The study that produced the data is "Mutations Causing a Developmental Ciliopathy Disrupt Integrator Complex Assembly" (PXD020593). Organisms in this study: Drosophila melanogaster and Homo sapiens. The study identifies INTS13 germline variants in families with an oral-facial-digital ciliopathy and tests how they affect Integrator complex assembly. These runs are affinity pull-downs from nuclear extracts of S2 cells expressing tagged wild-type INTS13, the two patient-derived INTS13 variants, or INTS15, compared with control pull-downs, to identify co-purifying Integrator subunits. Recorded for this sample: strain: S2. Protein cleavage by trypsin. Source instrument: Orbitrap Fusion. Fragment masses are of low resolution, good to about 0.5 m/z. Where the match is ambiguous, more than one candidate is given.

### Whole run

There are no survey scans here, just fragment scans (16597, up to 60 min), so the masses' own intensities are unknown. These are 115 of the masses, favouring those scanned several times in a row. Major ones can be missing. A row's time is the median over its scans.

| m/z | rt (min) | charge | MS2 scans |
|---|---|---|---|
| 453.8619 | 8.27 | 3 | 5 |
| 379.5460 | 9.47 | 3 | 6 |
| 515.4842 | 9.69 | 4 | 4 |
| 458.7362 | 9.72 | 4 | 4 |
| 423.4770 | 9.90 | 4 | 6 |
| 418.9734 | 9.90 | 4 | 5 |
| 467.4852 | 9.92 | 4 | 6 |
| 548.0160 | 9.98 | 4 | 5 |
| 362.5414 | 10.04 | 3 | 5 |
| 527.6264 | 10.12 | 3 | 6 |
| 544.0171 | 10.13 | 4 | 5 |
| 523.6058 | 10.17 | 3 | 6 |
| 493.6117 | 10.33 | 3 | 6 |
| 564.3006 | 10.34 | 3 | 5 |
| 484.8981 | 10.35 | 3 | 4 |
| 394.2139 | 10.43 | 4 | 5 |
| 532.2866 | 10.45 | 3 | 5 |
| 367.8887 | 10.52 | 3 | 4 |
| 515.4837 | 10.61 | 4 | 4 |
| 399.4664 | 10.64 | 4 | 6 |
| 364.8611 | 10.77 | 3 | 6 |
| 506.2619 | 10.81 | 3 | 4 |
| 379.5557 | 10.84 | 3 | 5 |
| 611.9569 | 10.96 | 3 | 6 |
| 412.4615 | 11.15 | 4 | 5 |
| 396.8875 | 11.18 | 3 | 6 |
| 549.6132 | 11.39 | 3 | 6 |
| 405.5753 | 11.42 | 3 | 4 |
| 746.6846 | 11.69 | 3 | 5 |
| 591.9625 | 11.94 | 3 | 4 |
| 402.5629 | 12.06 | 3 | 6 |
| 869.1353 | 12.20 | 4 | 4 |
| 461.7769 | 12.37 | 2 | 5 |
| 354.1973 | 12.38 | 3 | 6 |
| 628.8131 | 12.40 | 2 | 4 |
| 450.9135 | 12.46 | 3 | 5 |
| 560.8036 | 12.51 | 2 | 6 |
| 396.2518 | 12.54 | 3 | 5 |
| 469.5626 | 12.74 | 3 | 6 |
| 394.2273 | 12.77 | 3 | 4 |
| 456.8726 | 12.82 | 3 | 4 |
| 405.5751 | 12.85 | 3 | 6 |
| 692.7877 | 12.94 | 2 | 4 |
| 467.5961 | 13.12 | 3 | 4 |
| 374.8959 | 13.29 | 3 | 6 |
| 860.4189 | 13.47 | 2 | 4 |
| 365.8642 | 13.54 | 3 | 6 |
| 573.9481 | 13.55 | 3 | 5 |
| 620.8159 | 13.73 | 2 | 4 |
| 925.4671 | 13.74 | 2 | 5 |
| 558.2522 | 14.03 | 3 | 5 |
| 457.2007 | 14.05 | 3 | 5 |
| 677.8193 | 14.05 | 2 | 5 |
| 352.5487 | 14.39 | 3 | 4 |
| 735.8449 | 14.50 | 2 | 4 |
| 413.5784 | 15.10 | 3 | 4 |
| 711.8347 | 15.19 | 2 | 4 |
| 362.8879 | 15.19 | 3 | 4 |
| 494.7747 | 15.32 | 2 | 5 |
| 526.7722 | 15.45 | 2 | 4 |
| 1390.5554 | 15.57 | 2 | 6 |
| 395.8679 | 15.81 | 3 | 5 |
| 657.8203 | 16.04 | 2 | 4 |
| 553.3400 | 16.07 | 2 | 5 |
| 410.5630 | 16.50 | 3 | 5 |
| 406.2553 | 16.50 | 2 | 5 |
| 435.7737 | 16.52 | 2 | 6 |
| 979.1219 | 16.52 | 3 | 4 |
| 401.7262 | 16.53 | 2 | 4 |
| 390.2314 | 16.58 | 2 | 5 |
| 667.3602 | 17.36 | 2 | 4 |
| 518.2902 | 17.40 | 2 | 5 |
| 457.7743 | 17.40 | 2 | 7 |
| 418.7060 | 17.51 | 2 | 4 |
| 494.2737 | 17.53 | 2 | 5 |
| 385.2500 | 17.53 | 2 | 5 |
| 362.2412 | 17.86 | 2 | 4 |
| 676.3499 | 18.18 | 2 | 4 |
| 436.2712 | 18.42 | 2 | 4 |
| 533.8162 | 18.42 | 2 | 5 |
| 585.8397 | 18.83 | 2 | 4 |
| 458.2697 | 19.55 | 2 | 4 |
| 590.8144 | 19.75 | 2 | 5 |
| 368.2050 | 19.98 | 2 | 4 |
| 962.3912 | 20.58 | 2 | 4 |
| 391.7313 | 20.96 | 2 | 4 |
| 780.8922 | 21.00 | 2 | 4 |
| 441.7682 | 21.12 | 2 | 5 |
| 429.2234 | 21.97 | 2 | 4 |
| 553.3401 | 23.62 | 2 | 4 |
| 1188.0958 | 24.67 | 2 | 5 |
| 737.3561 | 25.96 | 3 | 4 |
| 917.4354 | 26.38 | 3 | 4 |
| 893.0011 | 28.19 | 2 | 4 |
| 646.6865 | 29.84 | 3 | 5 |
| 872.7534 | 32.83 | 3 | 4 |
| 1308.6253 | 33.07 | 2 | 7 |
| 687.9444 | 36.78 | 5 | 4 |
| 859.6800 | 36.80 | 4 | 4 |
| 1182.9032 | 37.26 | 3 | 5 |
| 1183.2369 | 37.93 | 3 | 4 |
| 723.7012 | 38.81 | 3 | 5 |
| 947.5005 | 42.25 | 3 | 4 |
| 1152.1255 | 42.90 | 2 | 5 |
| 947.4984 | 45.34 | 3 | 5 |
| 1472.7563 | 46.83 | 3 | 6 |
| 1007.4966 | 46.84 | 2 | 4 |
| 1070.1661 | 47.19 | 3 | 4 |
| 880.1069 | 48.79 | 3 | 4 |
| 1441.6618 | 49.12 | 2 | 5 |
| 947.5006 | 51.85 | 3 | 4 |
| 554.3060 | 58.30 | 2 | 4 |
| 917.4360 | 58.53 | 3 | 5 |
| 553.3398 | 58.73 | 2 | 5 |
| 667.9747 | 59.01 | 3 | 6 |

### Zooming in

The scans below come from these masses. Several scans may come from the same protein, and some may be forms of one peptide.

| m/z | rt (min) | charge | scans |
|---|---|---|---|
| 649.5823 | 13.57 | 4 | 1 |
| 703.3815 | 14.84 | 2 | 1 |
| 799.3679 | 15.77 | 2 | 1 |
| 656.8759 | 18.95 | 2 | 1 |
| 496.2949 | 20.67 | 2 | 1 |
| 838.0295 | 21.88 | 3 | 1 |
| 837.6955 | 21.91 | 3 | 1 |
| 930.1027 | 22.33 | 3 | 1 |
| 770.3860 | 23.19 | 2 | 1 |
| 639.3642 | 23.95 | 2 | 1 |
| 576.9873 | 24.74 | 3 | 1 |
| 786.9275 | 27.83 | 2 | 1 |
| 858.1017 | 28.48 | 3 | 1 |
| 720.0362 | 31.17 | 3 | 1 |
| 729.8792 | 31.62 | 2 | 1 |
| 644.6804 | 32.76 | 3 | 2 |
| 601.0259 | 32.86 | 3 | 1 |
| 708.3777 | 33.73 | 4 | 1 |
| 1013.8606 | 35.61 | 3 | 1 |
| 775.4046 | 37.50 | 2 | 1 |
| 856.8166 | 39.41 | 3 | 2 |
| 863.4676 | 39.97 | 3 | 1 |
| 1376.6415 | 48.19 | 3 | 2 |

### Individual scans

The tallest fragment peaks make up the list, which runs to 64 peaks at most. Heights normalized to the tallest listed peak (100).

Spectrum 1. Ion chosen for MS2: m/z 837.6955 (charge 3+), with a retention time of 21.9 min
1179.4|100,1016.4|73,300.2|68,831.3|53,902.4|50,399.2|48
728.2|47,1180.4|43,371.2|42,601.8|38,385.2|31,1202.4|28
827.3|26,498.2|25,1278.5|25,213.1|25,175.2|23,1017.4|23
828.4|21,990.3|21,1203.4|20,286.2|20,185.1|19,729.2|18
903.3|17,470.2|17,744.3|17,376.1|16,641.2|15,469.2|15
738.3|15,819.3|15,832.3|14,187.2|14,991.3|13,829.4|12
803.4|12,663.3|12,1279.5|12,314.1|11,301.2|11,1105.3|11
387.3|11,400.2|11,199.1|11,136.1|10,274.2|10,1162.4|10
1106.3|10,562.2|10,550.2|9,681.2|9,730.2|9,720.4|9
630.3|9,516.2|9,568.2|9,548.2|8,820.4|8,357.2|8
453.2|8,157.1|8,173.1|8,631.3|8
Fragment matches: Imm-Y at 136.1, a2 at 173.1, y1 at 175.2, y3 at 469.2, b5-18 at 550.2, b5 at 568.2, y10(2+) at 601.8, y5 at 641.2, b6-18 at 663.3, b6 at 681.2, y6 at 728.2, y6 isotope at 729.2, b7 at 738.3, b8-18 at 819.3, b8-18 isotope at 820.4, y7 at 827.3, y8 at 990.3, y8 isotope at 991.3, y9 at 1105.3, y10 at 1202.4, y10 isotope at 1203.4
Proposed peptides:
- EAEHTLGVGDDGQPDYVSGDYMR: near certain
From: CLIP-associating protein (chb, Q9NBD7)

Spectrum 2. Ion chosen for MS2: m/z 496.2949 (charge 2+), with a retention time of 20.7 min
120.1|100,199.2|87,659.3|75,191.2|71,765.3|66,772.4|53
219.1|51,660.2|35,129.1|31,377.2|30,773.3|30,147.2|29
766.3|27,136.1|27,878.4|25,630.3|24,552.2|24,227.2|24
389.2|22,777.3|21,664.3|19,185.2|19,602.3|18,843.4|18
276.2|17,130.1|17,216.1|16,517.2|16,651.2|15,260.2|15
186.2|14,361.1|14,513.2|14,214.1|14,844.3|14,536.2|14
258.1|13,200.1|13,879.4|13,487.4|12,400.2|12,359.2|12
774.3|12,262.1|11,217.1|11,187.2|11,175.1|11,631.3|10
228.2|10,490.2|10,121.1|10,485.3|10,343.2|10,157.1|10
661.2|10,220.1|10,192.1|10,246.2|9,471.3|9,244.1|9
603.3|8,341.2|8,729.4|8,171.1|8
Fragment matches: y1-18 at 129.1, Imm-Y at 136.1, y1 at 147.2, a2 at 199.2, b2 at 227.2, y2-18 at 258.1, y2 at 276.2, b3 at 341.2, y3 at 389.2, parent-18(2+) at 487.4, y4 at 552.2, y5 at 651.2, y6 at 765.3, y6 isotope at 766.3, y7 at 878.4, y7 isotope at 879.4
Proposed peptides:
- LLNVYIEK: near certain
From: CLIP-associating protein (chb, Q9NBD7)

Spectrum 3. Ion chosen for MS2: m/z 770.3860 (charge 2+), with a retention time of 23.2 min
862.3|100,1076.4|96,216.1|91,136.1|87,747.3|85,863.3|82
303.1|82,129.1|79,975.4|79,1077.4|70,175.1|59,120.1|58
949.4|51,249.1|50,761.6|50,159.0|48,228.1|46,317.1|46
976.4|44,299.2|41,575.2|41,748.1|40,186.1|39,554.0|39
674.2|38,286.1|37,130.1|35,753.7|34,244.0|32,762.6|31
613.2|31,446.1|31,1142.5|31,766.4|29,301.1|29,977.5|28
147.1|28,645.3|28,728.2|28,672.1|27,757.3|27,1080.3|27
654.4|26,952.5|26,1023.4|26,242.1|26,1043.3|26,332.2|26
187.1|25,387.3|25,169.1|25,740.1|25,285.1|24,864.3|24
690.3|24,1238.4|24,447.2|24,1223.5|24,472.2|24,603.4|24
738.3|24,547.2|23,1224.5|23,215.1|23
Fragment matches: Imm-F at 120.1, y1 at 175.1, b2 at 216.1, b3 at 317.1, y3 at 387.3, b4-18 at 446.1, b5-18 at 547.2, y5 at 575.2, y11-18(2+) at 603.4, y6 at 690.3, y7 at 747.3, y7 isotope at 748.1, parent-18(2+) at 761.6, y8 at 862.3, y9 at 975.4, y9 isotope at 976.4, y10 at 1076.4, y10 isotope at 1077.4, y11 at 1223.5, y11 isotope at 1224.5
Proposed peptides:
- TNTFTIDGDSTLVR: near certain
From: Gamma-tubulin ring complex subunit Dgrip71 (Grip71, Q86LC4)

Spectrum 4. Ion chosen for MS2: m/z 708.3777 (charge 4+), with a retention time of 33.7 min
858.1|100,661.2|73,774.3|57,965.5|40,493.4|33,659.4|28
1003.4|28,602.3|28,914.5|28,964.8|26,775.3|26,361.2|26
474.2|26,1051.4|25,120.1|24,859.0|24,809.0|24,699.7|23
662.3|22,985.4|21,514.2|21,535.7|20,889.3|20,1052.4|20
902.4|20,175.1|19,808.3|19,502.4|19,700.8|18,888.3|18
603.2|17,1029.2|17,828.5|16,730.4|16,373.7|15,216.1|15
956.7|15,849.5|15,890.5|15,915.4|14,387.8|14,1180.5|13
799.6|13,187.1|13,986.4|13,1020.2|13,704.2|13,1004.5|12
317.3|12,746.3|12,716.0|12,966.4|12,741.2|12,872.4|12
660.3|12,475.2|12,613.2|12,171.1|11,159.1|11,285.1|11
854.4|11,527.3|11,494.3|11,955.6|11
Fragment matches: Imm-F at 120.1, y1 at 175.1, y3 at 361.2, b6(2+) at 387.8, y4 at 474.2, b8-18(2+) at 493.4, b8(2+) at 502.4, b4 at 514.2, y5 at 602.3, y11(2+) at 659.4, b5 at 661.2, b5 isotope at 662.3, y12(2+) at 716.0, y6 at 730.4, a6 at 746.3, b6 at 774.3, b6 isotope at 775.3, y14(2+) at 808.3, y15(2+) at 858.1, y8 at 888.3, b7 at 902.4, y16(2+) at 914.5, y17(2+) at 965.5, b8-18 at 985.4, b8 at 1003.4, b8 isotope at 1004.5, y18(2+) at 1029.2, y9 at 1051.4, y9 isotope at 1052.4, y10 at 1180.5
Proposed peptides:
- VREEFLQTIVNALHEYGTQQLSVR: near certain
From: CLIP-associating protein (chb, Q9NBD7)

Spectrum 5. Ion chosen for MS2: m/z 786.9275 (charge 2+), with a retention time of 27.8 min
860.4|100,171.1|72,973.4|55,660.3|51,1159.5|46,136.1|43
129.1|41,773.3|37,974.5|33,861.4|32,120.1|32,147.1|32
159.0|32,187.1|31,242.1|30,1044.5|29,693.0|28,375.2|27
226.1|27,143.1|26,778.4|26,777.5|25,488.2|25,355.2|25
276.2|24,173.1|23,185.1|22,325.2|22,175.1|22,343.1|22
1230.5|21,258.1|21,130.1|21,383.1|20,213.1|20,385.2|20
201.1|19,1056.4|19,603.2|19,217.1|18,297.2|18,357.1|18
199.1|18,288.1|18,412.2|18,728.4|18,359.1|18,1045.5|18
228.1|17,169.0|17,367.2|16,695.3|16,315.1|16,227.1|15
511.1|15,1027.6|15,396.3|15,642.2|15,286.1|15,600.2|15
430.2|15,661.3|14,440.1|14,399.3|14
Fragment matches: y1-18 at 129.1, a2 at 143.1, y1 at 147.1, b2 at 171.1, b3 at 242.1, y2-18 at 258.1, y2 at 276.2, a4 at 315.1, b4-18 at 325.2, b4 at 343.1, y3 at 375.2, y4 at 488.2, b6-18 at 511.1, b7 at 600.2, y5 at 603.2, y6 at 660.3, y6 isotope at 661.3, b8-18 at 695.3, y7 at 773.3, y8 at 860.4, y8 isotope at 861.4, y9 at 973.4, y9 isotope at 974.5, y10 at 1044.5, y10 isotope at 1045.5, y11 at 1159.5, y12 at 1230.5
Proposed peptides:
- VAATADALSLGDLVEK: near certain
From: Replication factor C subunit 1 (Gnf1, P35600)

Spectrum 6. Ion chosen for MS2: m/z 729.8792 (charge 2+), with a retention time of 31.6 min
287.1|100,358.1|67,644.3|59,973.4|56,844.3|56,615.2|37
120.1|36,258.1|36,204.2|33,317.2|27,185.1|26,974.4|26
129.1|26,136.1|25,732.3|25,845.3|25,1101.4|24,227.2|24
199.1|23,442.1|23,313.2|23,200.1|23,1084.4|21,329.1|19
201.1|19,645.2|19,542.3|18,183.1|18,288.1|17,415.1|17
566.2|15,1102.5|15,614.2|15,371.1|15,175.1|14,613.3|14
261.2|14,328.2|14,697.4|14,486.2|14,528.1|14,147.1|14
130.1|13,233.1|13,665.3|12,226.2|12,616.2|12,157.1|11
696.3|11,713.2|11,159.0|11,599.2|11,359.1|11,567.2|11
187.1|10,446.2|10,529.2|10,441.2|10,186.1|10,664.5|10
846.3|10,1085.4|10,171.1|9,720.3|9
Fragment matches: y1-18 at 129.1, y1 at 147.1, y2 at 204.2, b2 at 287.1, y3 at 317.2, b3 at 358.1, b3 isotope at 359.1, y4 at 446.2, b4 at 486.2, b5 at 615.2, b5 isotope at 616.2, y6 at 644.3, y6 isotope at 645.2, y8 at 844.3, y8 isotope at 845.3, y9 at 973.4, y9 isotope at 974.4, y10 at 1101.4, y10 isotope at 1102.5
Proposed peptides:
- (+42.01)-MLAQEISPTEIGK: near certain
From: SD06626p (Chro, Q8T9D1)

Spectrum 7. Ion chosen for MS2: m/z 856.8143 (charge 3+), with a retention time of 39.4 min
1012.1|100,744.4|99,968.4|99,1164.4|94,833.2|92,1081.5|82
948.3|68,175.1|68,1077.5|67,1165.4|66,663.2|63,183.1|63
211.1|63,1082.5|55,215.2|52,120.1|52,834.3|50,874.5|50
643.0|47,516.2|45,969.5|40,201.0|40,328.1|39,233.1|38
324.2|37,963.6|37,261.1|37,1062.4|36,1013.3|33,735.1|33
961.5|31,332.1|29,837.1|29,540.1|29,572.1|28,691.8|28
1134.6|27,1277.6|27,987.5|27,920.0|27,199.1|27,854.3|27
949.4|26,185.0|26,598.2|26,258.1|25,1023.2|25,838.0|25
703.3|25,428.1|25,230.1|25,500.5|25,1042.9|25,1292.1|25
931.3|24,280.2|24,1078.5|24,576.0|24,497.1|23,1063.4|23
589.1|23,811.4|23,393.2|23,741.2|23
Fragment matches: Imm-F at 120.1, y1 at 175.1, y3(2+) at 201.0, y5(2+) at 332.1, y4 at 516.2, y5 at 663.2, b13(2+) at 703.3, b7 at 741.2, y13(2+) at 744.4, b15(2+) at 811.4, y7 at 833.2, y7 isotope at 834.3, b8 at 854.3, y8-17 at 931.3, y8 at 948.3, y8 isotope at 949.4, b9 at 968.4, b9 isotope at 969.5, y9 at 1077.5, y9 isotope at 1078.5, b10 at 1081.5, b10 isotope at 1082.5, y10 at 1164.4, y10 isotope at 1165.4, y11 at 1277.6
Proposed peptides:
- KLAVAEELNIPILSEDGLFDLIR: near certain
From: Replication factor C subunit 1 (Gnf1, P35600)

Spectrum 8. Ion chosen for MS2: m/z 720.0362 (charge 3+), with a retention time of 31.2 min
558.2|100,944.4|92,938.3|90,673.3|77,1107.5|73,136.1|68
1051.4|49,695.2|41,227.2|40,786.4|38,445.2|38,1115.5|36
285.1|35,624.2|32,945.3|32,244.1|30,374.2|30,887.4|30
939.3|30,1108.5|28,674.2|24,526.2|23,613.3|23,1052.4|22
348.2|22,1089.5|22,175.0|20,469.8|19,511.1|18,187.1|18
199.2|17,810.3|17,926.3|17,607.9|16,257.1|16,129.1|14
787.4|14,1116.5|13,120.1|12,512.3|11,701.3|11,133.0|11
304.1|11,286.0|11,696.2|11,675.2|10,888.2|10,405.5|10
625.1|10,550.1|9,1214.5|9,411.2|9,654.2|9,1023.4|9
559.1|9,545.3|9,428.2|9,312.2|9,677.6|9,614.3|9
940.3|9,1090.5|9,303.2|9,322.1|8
Fragment matches: Imm-F at 120.1, Imm-Y at 136.1, y1 at 175.0, a2 at 257.1, b2 at 285.1, y2 at 303.2, b6(2+) at 348.2, y3 at 374.2, y4 at 445.2, b8(2+) at 469.8, b4 at 511.1, b9(2+) at 526.2, y10-18(2+) at 545.3, y5 at 558.2, y5 isotope at 559.1, b10(2+) at 607.9, b5 at 624.2, b5 isotope at 625.1, y6 at 673.3, y6 isotope at 674.2, b6 at 695.2, b6 isotope at 696.2, y7 at 786.4, y7 isotope at 787.4, b7 at 810.3, y8 at 887.4, y8 isotope at 888.2, b8 at 938.3, b8 isotope at 939.3, y9 at 944.4, y9 isotope at 945.3, b9 at 1051.4, b9 isotope at 1052.4, y10-18 at 1089.5, y10-18 isotope at 1090.5, y10 at 1107.5, y10 isotope at 1108.5, b10 at 1214.5
Proposed peptides:
- HFPELADQIYGTLDIAAQR: near certain
From: CLIP-associating protein (chb, Q9NBD7)

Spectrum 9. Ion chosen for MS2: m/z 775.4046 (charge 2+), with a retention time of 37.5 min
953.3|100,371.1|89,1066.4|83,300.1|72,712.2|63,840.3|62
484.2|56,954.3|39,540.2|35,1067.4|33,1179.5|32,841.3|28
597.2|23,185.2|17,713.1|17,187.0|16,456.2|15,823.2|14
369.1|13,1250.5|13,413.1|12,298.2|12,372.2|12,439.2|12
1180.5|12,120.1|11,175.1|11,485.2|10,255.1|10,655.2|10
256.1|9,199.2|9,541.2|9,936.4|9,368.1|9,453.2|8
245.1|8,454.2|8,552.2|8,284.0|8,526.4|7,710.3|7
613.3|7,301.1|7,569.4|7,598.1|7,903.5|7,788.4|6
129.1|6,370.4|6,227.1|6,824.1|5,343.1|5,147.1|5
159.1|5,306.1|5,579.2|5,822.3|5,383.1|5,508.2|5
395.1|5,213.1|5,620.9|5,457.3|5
Fragment matches: Imm-F at 120.1, a2 at 159.1, y1 at 175.1, b2 at 187.0, b3 at 300.1, y2 at 306.1, a4 at 343.1, b4 at 371.1, b4 isotope at 372.2, y3 at 453.2, a5 at 456.2, b5 at 484.2, b5 isotope at 485.2, y4 at 540.2, y4 isotope at 541.2, a6 at 569.4, b6-18 at 579.2, b6 at 597.2, b6 isotope at 598.1, y5 at 655.2, b7 at 710.3, y6 at 712.2, y6 isotope at 713.1, y7-18 at 822.3, y7-17 at 823.2, y7-17 isotope at 824.1, y7 at 840.3, y7 isotope at 841.3, y8-17 at 936.4, y8 at 953.3, y8 isotope at 954.3, y9 at 1066.4, y9 isotope at 1067.4, y10 at 1179.5, y10 isotope at 1180.5, y11 at 1250.5
Proposed peptides:
- DALALLLQGDSFMR: near certain
From: Gamma-tubulin ring complex subunit Dgrip71 (Grip71, Q86LC4)

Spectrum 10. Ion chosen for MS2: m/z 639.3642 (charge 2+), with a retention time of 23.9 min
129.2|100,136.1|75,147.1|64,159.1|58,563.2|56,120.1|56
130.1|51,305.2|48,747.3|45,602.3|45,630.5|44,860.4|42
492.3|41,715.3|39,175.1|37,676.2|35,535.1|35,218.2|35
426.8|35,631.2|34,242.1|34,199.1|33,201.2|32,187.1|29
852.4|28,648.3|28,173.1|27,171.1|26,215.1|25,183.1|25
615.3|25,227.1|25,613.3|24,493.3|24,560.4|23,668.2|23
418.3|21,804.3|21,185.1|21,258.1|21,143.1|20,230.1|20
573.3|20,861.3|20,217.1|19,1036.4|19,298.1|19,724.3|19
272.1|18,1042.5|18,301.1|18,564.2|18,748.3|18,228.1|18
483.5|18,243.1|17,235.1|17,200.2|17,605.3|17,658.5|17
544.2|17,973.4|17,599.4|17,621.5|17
Fragment matches: y1 at 147.1, a2 at 171.1, b2 at 199.1, y2 at 218.2, y3 at 305.2, y4 at 418.3, y8(2+) at 426.8, b5 at 563.2, b5 isotope at 564.2, y6 at 602.3, parent-18(2+) at 630.5, a6 at 648.3, b6 at 676.2, y7 at 715.3, b7 at 747.3, b7 isotope at 748.3, y8 at 852.4, b8 at 860.4, b8 isotope at 861.3, b9 at 973.4, b10-18 at 1042.5
Proposed peptides:
- (-17.03)-QSINHIALLSAK: near certain
From: Replication factor C subunit 1 (Gnf1, P35600)

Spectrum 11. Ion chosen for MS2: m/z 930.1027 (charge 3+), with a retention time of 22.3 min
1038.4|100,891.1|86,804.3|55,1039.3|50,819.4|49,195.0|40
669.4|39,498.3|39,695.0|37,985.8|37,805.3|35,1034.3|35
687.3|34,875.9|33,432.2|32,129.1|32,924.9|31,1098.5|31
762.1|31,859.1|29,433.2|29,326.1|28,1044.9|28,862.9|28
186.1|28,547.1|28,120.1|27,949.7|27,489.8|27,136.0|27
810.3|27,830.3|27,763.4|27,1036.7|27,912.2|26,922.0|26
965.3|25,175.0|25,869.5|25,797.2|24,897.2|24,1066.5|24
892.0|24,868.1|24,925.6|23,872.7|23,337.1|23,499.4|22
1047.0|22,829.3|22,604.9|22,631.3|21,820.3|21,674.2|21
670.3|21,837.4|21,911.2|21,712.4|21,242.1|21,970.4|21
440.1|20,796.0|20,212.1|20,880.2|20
Fragment matches: Imm-F at 120.1, Imm-Y at 136.0, y1 at 175.0, b2 at 195.0, b6(2+) at 337.1, y4 at 432.2, b13(2+) at 669.4, y15(2+) at 762.1, y8 at 804.3, y8 isotope at 805.3, b16(2+) or y16(2+) at 819.4, b17(2+) at 875.9, y18(2+) or b8 at 897.2, b18(2+) at 949.7, y10 at 1038.4, y10 isotope at 1039.3
Proposed peptides:
- GHTDYVHSVVGNAN(+0.98)GQIFSGAEDGTVR: very likely
- GHTDYVHSVVGN(+0.98)ANGQIFSGAEDGTVR: long shot
From: THO complex subunit 6 (thoc6, Q9VTV1)

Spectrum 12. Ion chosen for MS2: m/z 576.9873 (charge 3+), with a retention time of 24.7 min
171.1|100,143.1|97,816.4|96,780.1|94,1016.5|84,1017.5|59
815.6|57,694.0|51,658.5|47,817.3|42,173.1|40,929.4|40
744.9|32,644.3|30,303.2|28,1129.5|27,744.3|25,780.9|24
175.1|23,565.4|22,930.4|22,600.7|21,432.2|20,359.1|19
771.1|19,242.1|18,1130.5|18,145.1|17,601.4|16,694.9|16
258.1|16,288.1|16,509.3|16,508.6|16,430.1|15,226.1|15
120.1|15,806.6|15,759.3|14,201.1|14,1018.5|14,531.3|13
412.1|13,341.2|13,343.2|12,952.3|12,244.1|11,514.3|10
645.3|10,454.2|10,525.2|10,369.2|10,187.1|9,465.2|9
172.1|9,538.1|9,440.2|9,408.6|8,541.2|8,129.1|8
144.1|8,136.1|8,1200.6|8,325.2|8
Compared with scan 5, the neutral mass is about 156.10 Da heavier. The peaks in common include that scan's b2, b3 and b4. Moved by the same mass: that scan's y1 to 303.2 (y2 here), y2 to 432.2 (y3 here), y3 to 531.3 (y4 here), y4 to 644.3 (y5 here), y5 to 759.3 (y6 here).
Fragment matches: a2 at 143.1, b2 at 171.1, y1 at 175.1, b3 at 242.1, y2 at 303.2, b4-18 at 325.2, b4 at 343.2, y3 at 432.2, y8(2+) at 465.2, y9(2+) at 508.6, y4 at 531.3, y10(2+) at 565.4, y5 at 644.3, y5 isotope at 645.3, y12(2+) at 658.5, y13(2+) at 694.0, y14(2+) at 744.3, y6 at 759.3, y15-18(2+) at 771.1, y15(2+) at 780.1, y16(2+) at 815.6, y7 at 816.4, y7 isotope at 817.3, y8 at 929.4, y8 isotope at 930.4, y9 at 1016.5, y9 isotope at 1017.5, y10 at 1129.5, y10 isotope at 1130.5, y11 at 1200.6
Proposed peptides:
- VAATADALSLGDLVEKR: near certain
From: Replication factor C subunit 1 (Gnf1, P35600)

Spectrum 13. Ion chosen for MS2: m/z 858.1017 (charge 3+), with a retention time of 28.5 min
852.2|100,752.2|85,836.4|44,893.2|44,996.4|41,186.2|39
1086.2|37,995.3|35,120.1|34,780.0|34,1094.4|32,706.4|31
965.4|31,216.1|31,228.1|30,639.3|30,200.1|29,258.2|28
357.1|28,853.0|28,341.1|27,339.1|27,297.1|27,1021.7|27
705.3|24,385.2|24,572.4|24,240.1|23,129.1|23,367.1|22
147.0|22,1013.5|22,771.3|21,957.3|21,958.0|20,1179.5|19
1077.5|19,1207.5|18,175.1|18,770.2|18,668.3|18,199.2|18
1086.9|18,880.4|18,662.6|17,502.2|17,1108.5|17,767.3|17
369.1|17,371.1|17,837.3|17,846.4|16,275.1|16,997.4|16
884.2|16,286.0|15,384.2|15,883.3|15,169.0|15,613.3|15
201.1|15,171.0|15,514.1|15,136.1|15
Fragment matches: Imm-F at 120.1, y1 at 147.0, b2 at 216.1, y2-17 at 258.2, y2 at 275.1, b3-17 at 286.0, y3-17 at 371.1, b4-18 or y6(2+) at 384.2, b4-17 at 385.2, y4 at 502.2, b5-17 at 514.1, y5 at 639.3, b12(2+) at 668.3, y12(2+) at 706.4, y6 at 767.3, b7-18 at 770.2, y13(2+) at 780.0, y14(2+) at 836.4, parent-18(3+) at 852.2, y7 at 880.4, y15(2+) at 893.2, y8 at 995.3, b9-18 at 996.4, b9-18 isotope at 997.4, y17(2+) at 1021.7, y18(2+) at 1086.2, y9 at 1108.5, y20(2+) at 1179.5
Proposed peptides:
- QSSVEQELLFSSELDIQHNIQK: near certain
From: CLIP-associating protein (chb, Q9NBD7)

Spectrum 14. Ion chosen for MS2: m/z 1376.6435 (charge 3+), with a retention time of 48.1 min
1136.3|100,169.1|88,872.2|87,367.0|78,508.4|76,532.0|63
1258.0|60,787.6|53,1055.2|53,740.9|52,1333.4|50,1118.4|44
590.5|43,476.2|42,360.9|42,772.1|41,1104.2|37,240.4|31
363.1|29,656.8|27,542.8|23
Fragment matches: none made
Proposed peptides: no reliable match

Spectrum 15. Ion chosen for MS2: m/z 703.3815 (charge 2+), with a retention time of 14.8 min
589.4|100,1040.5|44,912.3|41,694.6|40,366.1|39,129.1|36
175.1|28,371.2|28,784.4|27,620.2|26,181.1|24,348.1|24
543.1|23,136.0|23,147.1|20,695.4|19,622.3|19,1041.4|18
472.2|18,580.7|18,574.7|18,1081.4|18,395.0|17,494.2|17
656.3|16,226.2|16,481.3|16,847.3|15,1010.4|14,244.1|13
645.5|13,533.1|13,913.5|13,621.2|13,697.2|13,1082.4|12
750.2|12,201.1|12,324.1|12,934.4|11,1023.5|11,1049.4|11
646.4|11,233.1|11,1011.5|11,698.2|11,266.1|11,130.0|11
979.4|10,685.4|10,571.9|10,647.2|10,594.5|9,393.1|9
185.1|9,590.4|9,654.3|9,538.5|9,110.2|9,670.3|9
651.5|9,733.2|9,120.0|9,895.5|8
Fragment matches: Imm-H at 110.2, y1 at 175.1, a2 at 201.1, b3-18 at 348.1, b3 at 366.1, y3 at 371.2, y4 at 472.2, b4 at 494.2, y5 at 543.1, y10(2+) at 589.4, b5 at 622.3, y6 at 656.3, parent-18(2+) at 694.6, b6-17 at 733.2, b6 at 750.2, y7 at 784.4, y8-17 at 895.5, y8 at 912.3, y8 isotope at 913.5, b8 at 934.4, y9-17 at 1023.5, y9 at 1040.5, y9 isotope at 1041.4
Proposed peptides:
- DLHQQQLATPVR: near certain
From: Activated Cdc42 kinase Ack (Ack, Q9VZI2)

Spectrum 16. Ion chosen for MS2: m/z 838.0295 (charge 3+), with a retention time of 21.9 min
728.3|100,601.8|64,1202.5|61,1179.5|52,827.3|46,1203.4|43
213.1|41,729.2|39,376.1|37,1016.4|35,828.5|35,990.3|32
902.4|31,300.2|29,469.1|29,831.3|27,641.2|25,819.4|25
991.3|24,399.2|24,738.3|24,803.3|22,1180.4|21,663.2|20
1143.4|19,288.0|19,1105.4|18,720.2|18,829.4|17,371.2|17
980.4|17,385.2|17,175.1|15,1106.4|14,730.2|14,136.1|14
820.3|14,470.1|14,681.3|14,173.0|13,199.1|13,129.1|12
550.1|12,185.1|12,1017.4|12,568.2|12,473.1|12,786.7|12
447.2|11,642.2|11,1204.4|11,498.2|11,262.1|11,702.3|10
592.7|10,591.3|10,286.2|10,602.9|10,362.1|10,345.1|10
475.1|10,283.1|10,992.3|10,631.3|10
Fragment matches: Imm-Y at 136.1, a2 at 173.0, y1 at 175.1, y2-18 at 288.0, y3 at 469.1, b5-18 at 550.1, b5 at 568.2, b12(2+) at 591.3, y10(2+) at 601.8, y5 at 641.2, y5 isotope at 642.2, b6-18 at 663.2, b6 at 681.3, b7-18 at 720.2, y6 at 728.3, y6 isotope at 729.2, b7 at 738.3, b8-18 at 819.4, b8-18 isotope at 820.3, y7 at 827.3, y8 at 990.3, y8 isotope at 991.3, y9 at 1105.4, y9 isotope at 1106.4, y10 at 1202.5, y10 isotope at 1203.4
Proposed peptides:
- EAEHTLGVGDDGQPDYVSGDYMR picked at isotope +1: near certain
From: CLIP-associating protein (chb, Q9NBD7)

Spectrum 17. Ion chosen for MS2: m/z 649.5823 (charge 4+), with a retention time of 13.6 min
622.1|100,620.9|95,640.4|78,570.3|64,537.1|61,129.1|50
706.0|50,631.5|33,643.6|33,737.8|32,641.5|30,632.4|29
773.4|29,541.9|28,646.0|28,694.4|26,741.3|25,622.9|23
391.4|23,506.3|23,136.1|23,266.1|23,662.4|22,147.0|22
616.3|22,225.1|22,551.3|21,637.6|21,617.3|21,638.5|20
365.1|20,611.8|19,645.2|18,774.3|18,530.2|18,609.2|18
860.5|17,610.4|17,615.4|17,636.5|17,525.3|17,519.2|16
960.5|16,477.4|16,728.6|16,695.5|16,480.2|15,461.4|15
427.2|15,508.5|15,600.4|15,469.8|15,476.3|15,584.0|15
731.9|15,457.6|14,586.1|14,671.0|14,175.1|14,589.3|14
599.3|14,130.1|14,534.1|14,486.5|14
Fragment matches: y1 at 175.1, b5-17 at 476.3, y4 at 525.3, y11(2+) at 541.9, y12(2+) at 570.3, b6-18 at 589.3, y13(2+) at 620.9, parent-18(4+) at 645.2, y14(2+) at 694.4, y15(2+) at 737.8, y16(2+) at 773.4
Proposed peptides:
- KPLGPNNSNQASM(+15.99)TGAAASGSLPRPR: very likely
From: CLIP-associating protein (chb, Q9NBD7)

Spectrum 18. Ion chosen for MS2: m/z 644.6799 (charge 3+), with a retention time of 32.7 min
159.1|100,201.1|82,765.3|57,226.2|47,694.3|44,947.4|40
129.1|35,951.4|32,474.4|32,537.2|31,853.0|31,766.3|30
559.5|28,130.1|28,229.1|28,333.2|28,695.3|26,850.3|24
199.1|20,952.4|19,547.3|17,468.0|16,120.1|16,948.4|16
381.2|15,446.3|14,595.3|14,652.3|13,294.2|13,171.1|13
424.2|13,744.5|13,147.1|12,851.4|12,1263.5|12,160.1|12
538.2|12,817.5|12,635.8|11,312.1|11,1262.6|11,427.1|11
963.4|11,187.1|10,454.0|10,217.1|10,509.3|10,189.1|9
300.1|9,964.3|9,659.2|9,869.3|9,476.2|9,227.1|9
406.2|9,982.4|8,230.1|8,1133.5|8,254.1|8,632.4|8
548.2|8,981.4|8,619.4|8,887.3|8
Fragment matches: Imm-F at 120.1, y1-18 at 129.1, y1 at 147.1, Imm-W at 159.1, a2 at 189.1, b2 at 217.1, b3-18 at 312.1, y2 at 333.2, b4-18 at 427.1, y3 at 446.3, y7(2+) at 476.2, y4 at 547.3, y4 isotope at 548.2, b6-18 at 652.3, y5 at 694.3, y5 isotope at 695.3, y12(2+) at 744.5, y6 at 765.3, y6 isotope at 766.3, b8-18 at 850.3, b8-18 isotope at 851.4, y7 at 951.4, y7 isotope at 952.4, b9 at 981.4, y10 at 1262.6
Proposed peptides:
- ESLDPKPTIWAFTLWK: near certain
From: SD06626p (Chro, Q8T9D1)

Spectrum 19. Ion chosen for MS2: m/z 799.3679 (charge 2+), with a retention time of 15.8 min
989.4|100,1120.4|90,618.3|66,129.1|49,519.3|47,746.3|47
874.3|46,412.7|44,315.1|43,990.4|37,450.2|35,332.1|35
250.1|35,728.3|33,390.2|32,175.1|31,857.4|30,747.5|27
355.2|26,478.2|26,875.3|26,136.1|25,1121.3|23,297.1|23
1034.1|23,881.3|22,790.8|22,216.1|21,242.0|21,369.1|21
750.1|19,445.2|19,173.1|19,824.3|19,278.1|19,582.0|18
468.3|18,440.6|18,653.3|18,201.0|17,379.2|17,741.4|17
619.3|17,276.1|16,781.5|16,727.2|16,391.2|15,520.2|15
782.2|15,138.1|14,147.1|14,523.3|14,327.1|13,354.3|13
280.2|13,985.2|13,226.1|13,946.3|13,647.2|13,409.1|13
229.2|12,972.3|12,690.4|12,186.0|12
Fragment matches: Imm-Y at 136.1, a2 at 173.1, y1 at 175.1, b2 at 201.0, y2 at 276.1, b3-18 at 297.1, b3 at 315.1, y3 at 390.2, a4 at 450.2, b4 at 478.2, y4 at 519.3, y4 isotope at 520.2, y5 at 618.3, y5 isotope at 619.3, y6 at 746.3, y6 isotope at 747.5, a7 at 824.3, y7-17 at 857.4, y7 at 874.3, y7 isotope at 875.3, y8-17 at 972.3, y8 at 989.4, y8 isotope at 990.4, y9 at 1120.4, y9 isotope at 1121.3
Proposed peptides:
- VTNYMDQQVENTR: near certain
From: Gamma-tubulin ring complex subunit Dgrip71 (Grip71, Q86LC4)

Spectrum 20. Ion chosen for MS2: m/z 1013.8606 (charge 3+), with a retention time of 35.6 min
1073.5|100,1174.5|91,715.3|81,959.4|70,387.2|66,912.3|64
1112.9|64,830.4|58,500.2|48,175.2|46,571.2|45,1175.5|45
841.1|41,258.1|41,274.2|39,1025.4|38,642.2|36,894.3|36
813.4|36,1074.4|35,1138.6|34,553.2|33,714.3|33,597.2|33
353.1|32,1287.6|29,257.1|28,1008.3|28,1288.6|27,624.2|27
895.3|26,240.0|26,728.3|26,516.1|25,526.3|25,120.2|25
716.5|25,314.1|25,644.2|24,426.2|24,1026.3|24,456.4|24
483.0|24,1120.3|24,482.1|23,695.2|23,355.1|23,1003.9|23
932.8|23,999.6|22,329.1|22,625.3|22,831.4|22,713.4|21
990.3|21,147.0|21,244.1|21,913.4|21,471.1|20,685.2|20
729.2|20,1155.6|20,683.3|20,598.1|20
Fragment matches: y1 at 175.2, b2-18 at 240.0, y2-17 at 257.1, b2 at 258.1, y2 at 274.2, b3-18 at 353.1, y3 at 387.2, b4-18 or y4-18 at 482.1, y4 or b4 at 500.2, y5-18 or b5-18 at 553.2, y5 or b5 at 571.2, b6-18 at 624.2, b6 at 642.2, y12(2+) at 644.2, b7-18 at 695.2, b7 at 713.4, y7 at 715.3, y7 isotope at 716.5, y8 at 830.4, y8 isotope at 831.4, b8 at 841.1, b9-18 at 894.3, b9 at 912.3, b9 isotope at 913.4, y9 at 959.4, b10 at 1025.4, b10 isotope at 1026.3, y10 at 1073.5, y10 isotope at 1074.4, b11 at 1138.6, y11 at 1174.5, y11 isotope at 1175.5, y12 at 1287.6, y12 isotope at 1288.6
Proposed peptides:
- EQLEAAAQALLGSDQQVLTNEDGSALLVR: near certain
From: SD06626p (Chro, Q8T9D1)

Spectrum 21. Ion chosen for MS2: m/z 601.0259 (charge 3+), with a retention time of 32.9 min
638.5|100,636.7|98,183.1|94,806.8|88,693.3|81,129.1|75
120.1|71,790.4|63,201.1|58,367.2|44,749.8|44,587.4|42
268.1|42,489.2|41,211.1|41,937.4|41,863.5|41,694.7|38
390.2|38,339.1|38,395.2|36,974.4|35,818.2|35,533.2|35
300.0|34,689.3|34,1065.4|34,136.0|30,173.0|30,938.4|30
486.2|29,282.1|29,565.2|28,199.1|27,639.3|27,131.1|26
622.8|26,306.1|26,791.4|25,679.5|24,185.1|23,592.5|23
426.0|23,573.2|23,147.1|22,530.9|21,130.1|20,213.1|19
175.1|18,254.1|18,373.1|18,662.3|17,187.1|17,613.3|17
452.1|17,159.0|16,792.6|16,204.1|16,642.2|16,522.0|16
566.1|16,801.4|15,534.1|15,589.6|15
Fragment matches: Imm-F at 120.1, y1 at 147.1, a2 at 173.0, y2-17 at 187.1, b2 at 201.1, y2 at 204.1, b3-18 at 282.1, b3 at 300.0, y11(3+) at 426.0, y4 at 452.1, y9(2+) at 533.2, y5 at 565.2, y11(2+) at 638.5, y6 at 693.3, y12(2+) at 694.7, y7 at 790.4, y7 isotope at 791.4, y14(2+) at 801.4, y8 at 937.4, y8 isotope at 938.4, y9 at 1065.4
Proposed peptides:
- EAVILPIKFPQLFTGK: near certain
From: vesicle-fusing ATPase (Vps4, Q9Y162)

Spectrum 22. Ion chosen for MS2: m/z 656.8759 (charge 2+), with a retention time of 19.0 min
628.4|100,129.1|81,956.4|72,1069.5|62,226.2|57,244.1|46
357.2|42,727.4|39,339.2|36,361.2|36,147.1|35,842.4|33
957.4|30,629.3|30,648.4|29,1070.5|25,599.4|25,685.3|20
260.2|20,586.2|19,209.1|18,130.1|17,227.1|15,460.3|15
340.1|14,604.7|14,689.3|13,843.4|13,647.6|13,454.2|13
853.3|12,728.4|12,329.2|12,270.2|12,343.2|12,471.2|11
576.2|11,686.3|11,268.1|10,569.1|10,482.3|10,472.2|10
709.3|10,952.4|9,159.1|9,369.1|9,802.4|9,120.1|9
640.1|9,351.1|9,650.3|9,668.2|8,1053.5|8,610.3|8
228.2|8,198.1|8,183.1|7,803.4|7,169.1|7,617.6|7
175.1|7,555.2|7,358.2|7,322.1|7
Fragment matches: y1-18 at 129.1, y1 at 147.1, b2-18 at 226.2, b2 at 244.1, y2 at 260.2, a3 at 329.2, b3-18 at 339.2, y3-18 or b6(2+) at 343.2, b3 at 357.2, b3 isotope at 358.2, y3 at 361.2, b4-17 at 454.2, y4 at 460.3, b4 at 471.2, b5 at 586.2, y11(2+) at 599.4, y6-18 at 610.3, y6 at 628.4, y6 isotope at 629.3, b6 at 685.3, b6 isotope at 686.3, y7 at 727.4, y7 isotope at 728.4, y8 at 842.4, y8 isotope at 843.4, b8 at 853.3, b9 at 952.4, y9 at 956.4, y9 isotope at 957.4, b10 at 1053.5, y10 at 1069.5, y10 isotope at 1070.5
Proposed peptides:
- DKLNDVPAVTLK: near certain
From: Replication factor C subunit 1 (Gnf1, P35600)

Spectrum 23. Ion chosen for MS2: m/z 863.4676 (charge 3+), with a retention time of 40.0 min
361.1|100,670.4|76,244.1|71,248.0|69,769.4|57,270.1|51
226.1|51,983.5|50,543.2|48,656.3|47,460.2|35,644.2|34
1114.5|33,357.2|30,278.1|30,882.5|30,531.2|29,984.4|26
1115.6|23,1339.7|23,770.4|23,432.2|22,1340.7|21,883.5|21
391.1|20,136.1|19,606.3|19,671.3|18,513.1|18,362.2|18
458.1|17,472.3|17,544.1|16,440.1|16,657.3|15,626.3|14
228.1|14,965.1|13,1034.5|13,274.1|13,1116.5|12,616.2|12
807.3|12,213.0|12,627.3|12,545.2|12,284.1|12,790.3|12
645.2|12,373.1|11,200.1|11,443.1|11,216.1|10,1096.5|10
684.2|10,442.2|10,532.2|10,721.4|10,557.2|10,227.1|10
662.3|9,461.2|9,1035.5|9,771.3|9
Fragment matches: Imm-Y at 136.1, y2-18 at 226.1, y2 at 244.1, b2 at 248.0, y3 at 357.2, b3 at 361.1, b3 isotope at 362.2, a4 at 432.2, b4-18 or y8(2+) at 442.2, b4 at 460.2, b4 isotope at 461.2, y4 at 472.3, b5-18 at 513.1, b5 at 531.2, b5 isotope at 532.2, y5 at 543.2, y5 isotope at 544.1, a6 or b11-18(2+) at 616.2, b6-18 at 626.3, b6 at 644.2, b6 isotope at 645.2, y6 at 656.3, y6 isotope at 657.3, y12(2+) at 670.4, y13(2+) at 721.4, y7 at 769.4, y7 isotope at 770.4, b7 at 807.3, y8 at 882.5, y8 isotope at 883.5, y9 at 983.5, y9 isotope at 984.4, b9 at 1034.5, b9 isotope at 1035.5, y10-18 at 1096.5, y10 at 1114.5, y10 isotope at 1115.6, y12 at 1339.7, y12 isotope at 1340.7
Proposed peptides:
- SC(+57.02)LVALYNLNTPQMTLLLADLPK: near certain
From: CLIP-associating protein (chb, Q9NBD7)

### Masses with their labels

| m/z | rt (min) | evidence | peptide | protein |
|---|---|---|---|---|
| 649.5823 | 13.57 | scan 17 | KPLGPNNSNQASM(+15.99)TGAAASGSLPRPR | chb |
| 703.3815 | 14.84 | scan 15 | DLHQQQLATPVR | Ack |
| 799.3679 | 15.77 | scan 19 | VTNYMDQQVENTR | Grip71 |
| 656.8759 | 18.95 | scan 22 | DKLNDVPAVTLK | Gnf1 |
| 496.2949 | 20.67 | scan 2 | LLNVYIEK | chb |
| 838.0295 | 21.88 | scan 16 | EAEHTLGVGDDGQPDYVSGDYMR picked at isotope +1 | chb |
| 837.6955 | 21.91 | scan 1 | EAEHTLGVGDDGQPDYVSGDYMR | chb |
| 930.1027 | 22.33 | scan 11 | GHTDYVHSVVGNAN(+0.98)GQIFSGAEDGTVR (site uncertain) | thoc6 |
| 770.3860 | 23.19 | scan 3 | TNTFTIDGDSTLVR | Grip71 |
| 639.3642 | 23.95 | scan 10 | (-17.03)-QSINHIALLSAK | Gnf1 |
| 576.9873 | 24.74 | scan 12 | VAATADALSLGDLVEKR | Gnf1 |
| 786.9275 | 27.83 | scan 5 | VAATADALSLGDLVEK | Gnf1 |
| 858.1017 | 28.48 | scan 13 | QSSVEQELLFSSELDIQHNIQK | chb |
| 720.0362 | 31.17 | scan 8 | HFPELADQIYGTLDIAAQR | chb |
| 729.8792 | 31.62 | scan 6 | (+42.01)-MLAQEISPTEIGK | Chro |
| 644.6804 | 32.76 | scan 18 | ESLDPKPTIWAFTLWK | Chro |
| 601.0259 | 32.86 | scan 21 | EAVILPIKFPQLFTGK | Vps4 |
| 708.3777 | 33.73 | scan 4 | VREEFLQTIVNALHEYGTQQLSVR | chb |
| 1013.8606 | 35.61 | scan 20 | EQLEAAAQALLGSDQQVLTNEDGSALLVR | Chro |
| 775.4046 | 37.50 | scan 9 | DALALLLQGDSFMR | Grip71 |
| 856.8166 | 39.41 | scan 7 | KLAVAEELNIPILSEDGLFDLIR | Gnf1 |
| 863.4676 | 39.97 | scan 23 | SC(+57.02)LVALYNLNTPQMTLLLADLPK | chb |
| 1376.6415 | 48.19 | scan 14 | unknown | - |

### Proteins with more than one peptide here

- Scans 1, 2, 4, 8, 13, 16, 17 and 23: 7 peptides of CLIP-associating protein (chb, Q9NBD7). These scans cover residues 144-167, 515-533, 606-631, 753-775, 1030-1052, 1122-1143 and 1463-1470 of its 1491 residues.
- Scans 3, 9 and 19: 3 peptides of Gamma-tubulin ring complex subunit Dgrip71 (Grip71, Q86LC4). These scans cover residues 154-167, 587-599 and 603-616 of its 646 residues.
- Scans 5, 7, 10, 12 and 22: 5 peptides of Replication factor C subunit 1 (Gnf1, P35600). These scans cover residues 288-310, 382-393, 648-659 and 735-751 of its 986 residues.
- Scans 6, 18 and 20: 3 peptides of SD06626p (Chro, Q8T9D1). These scans cover residues 1-13, 63-78 and 731-759 of its 926 residues.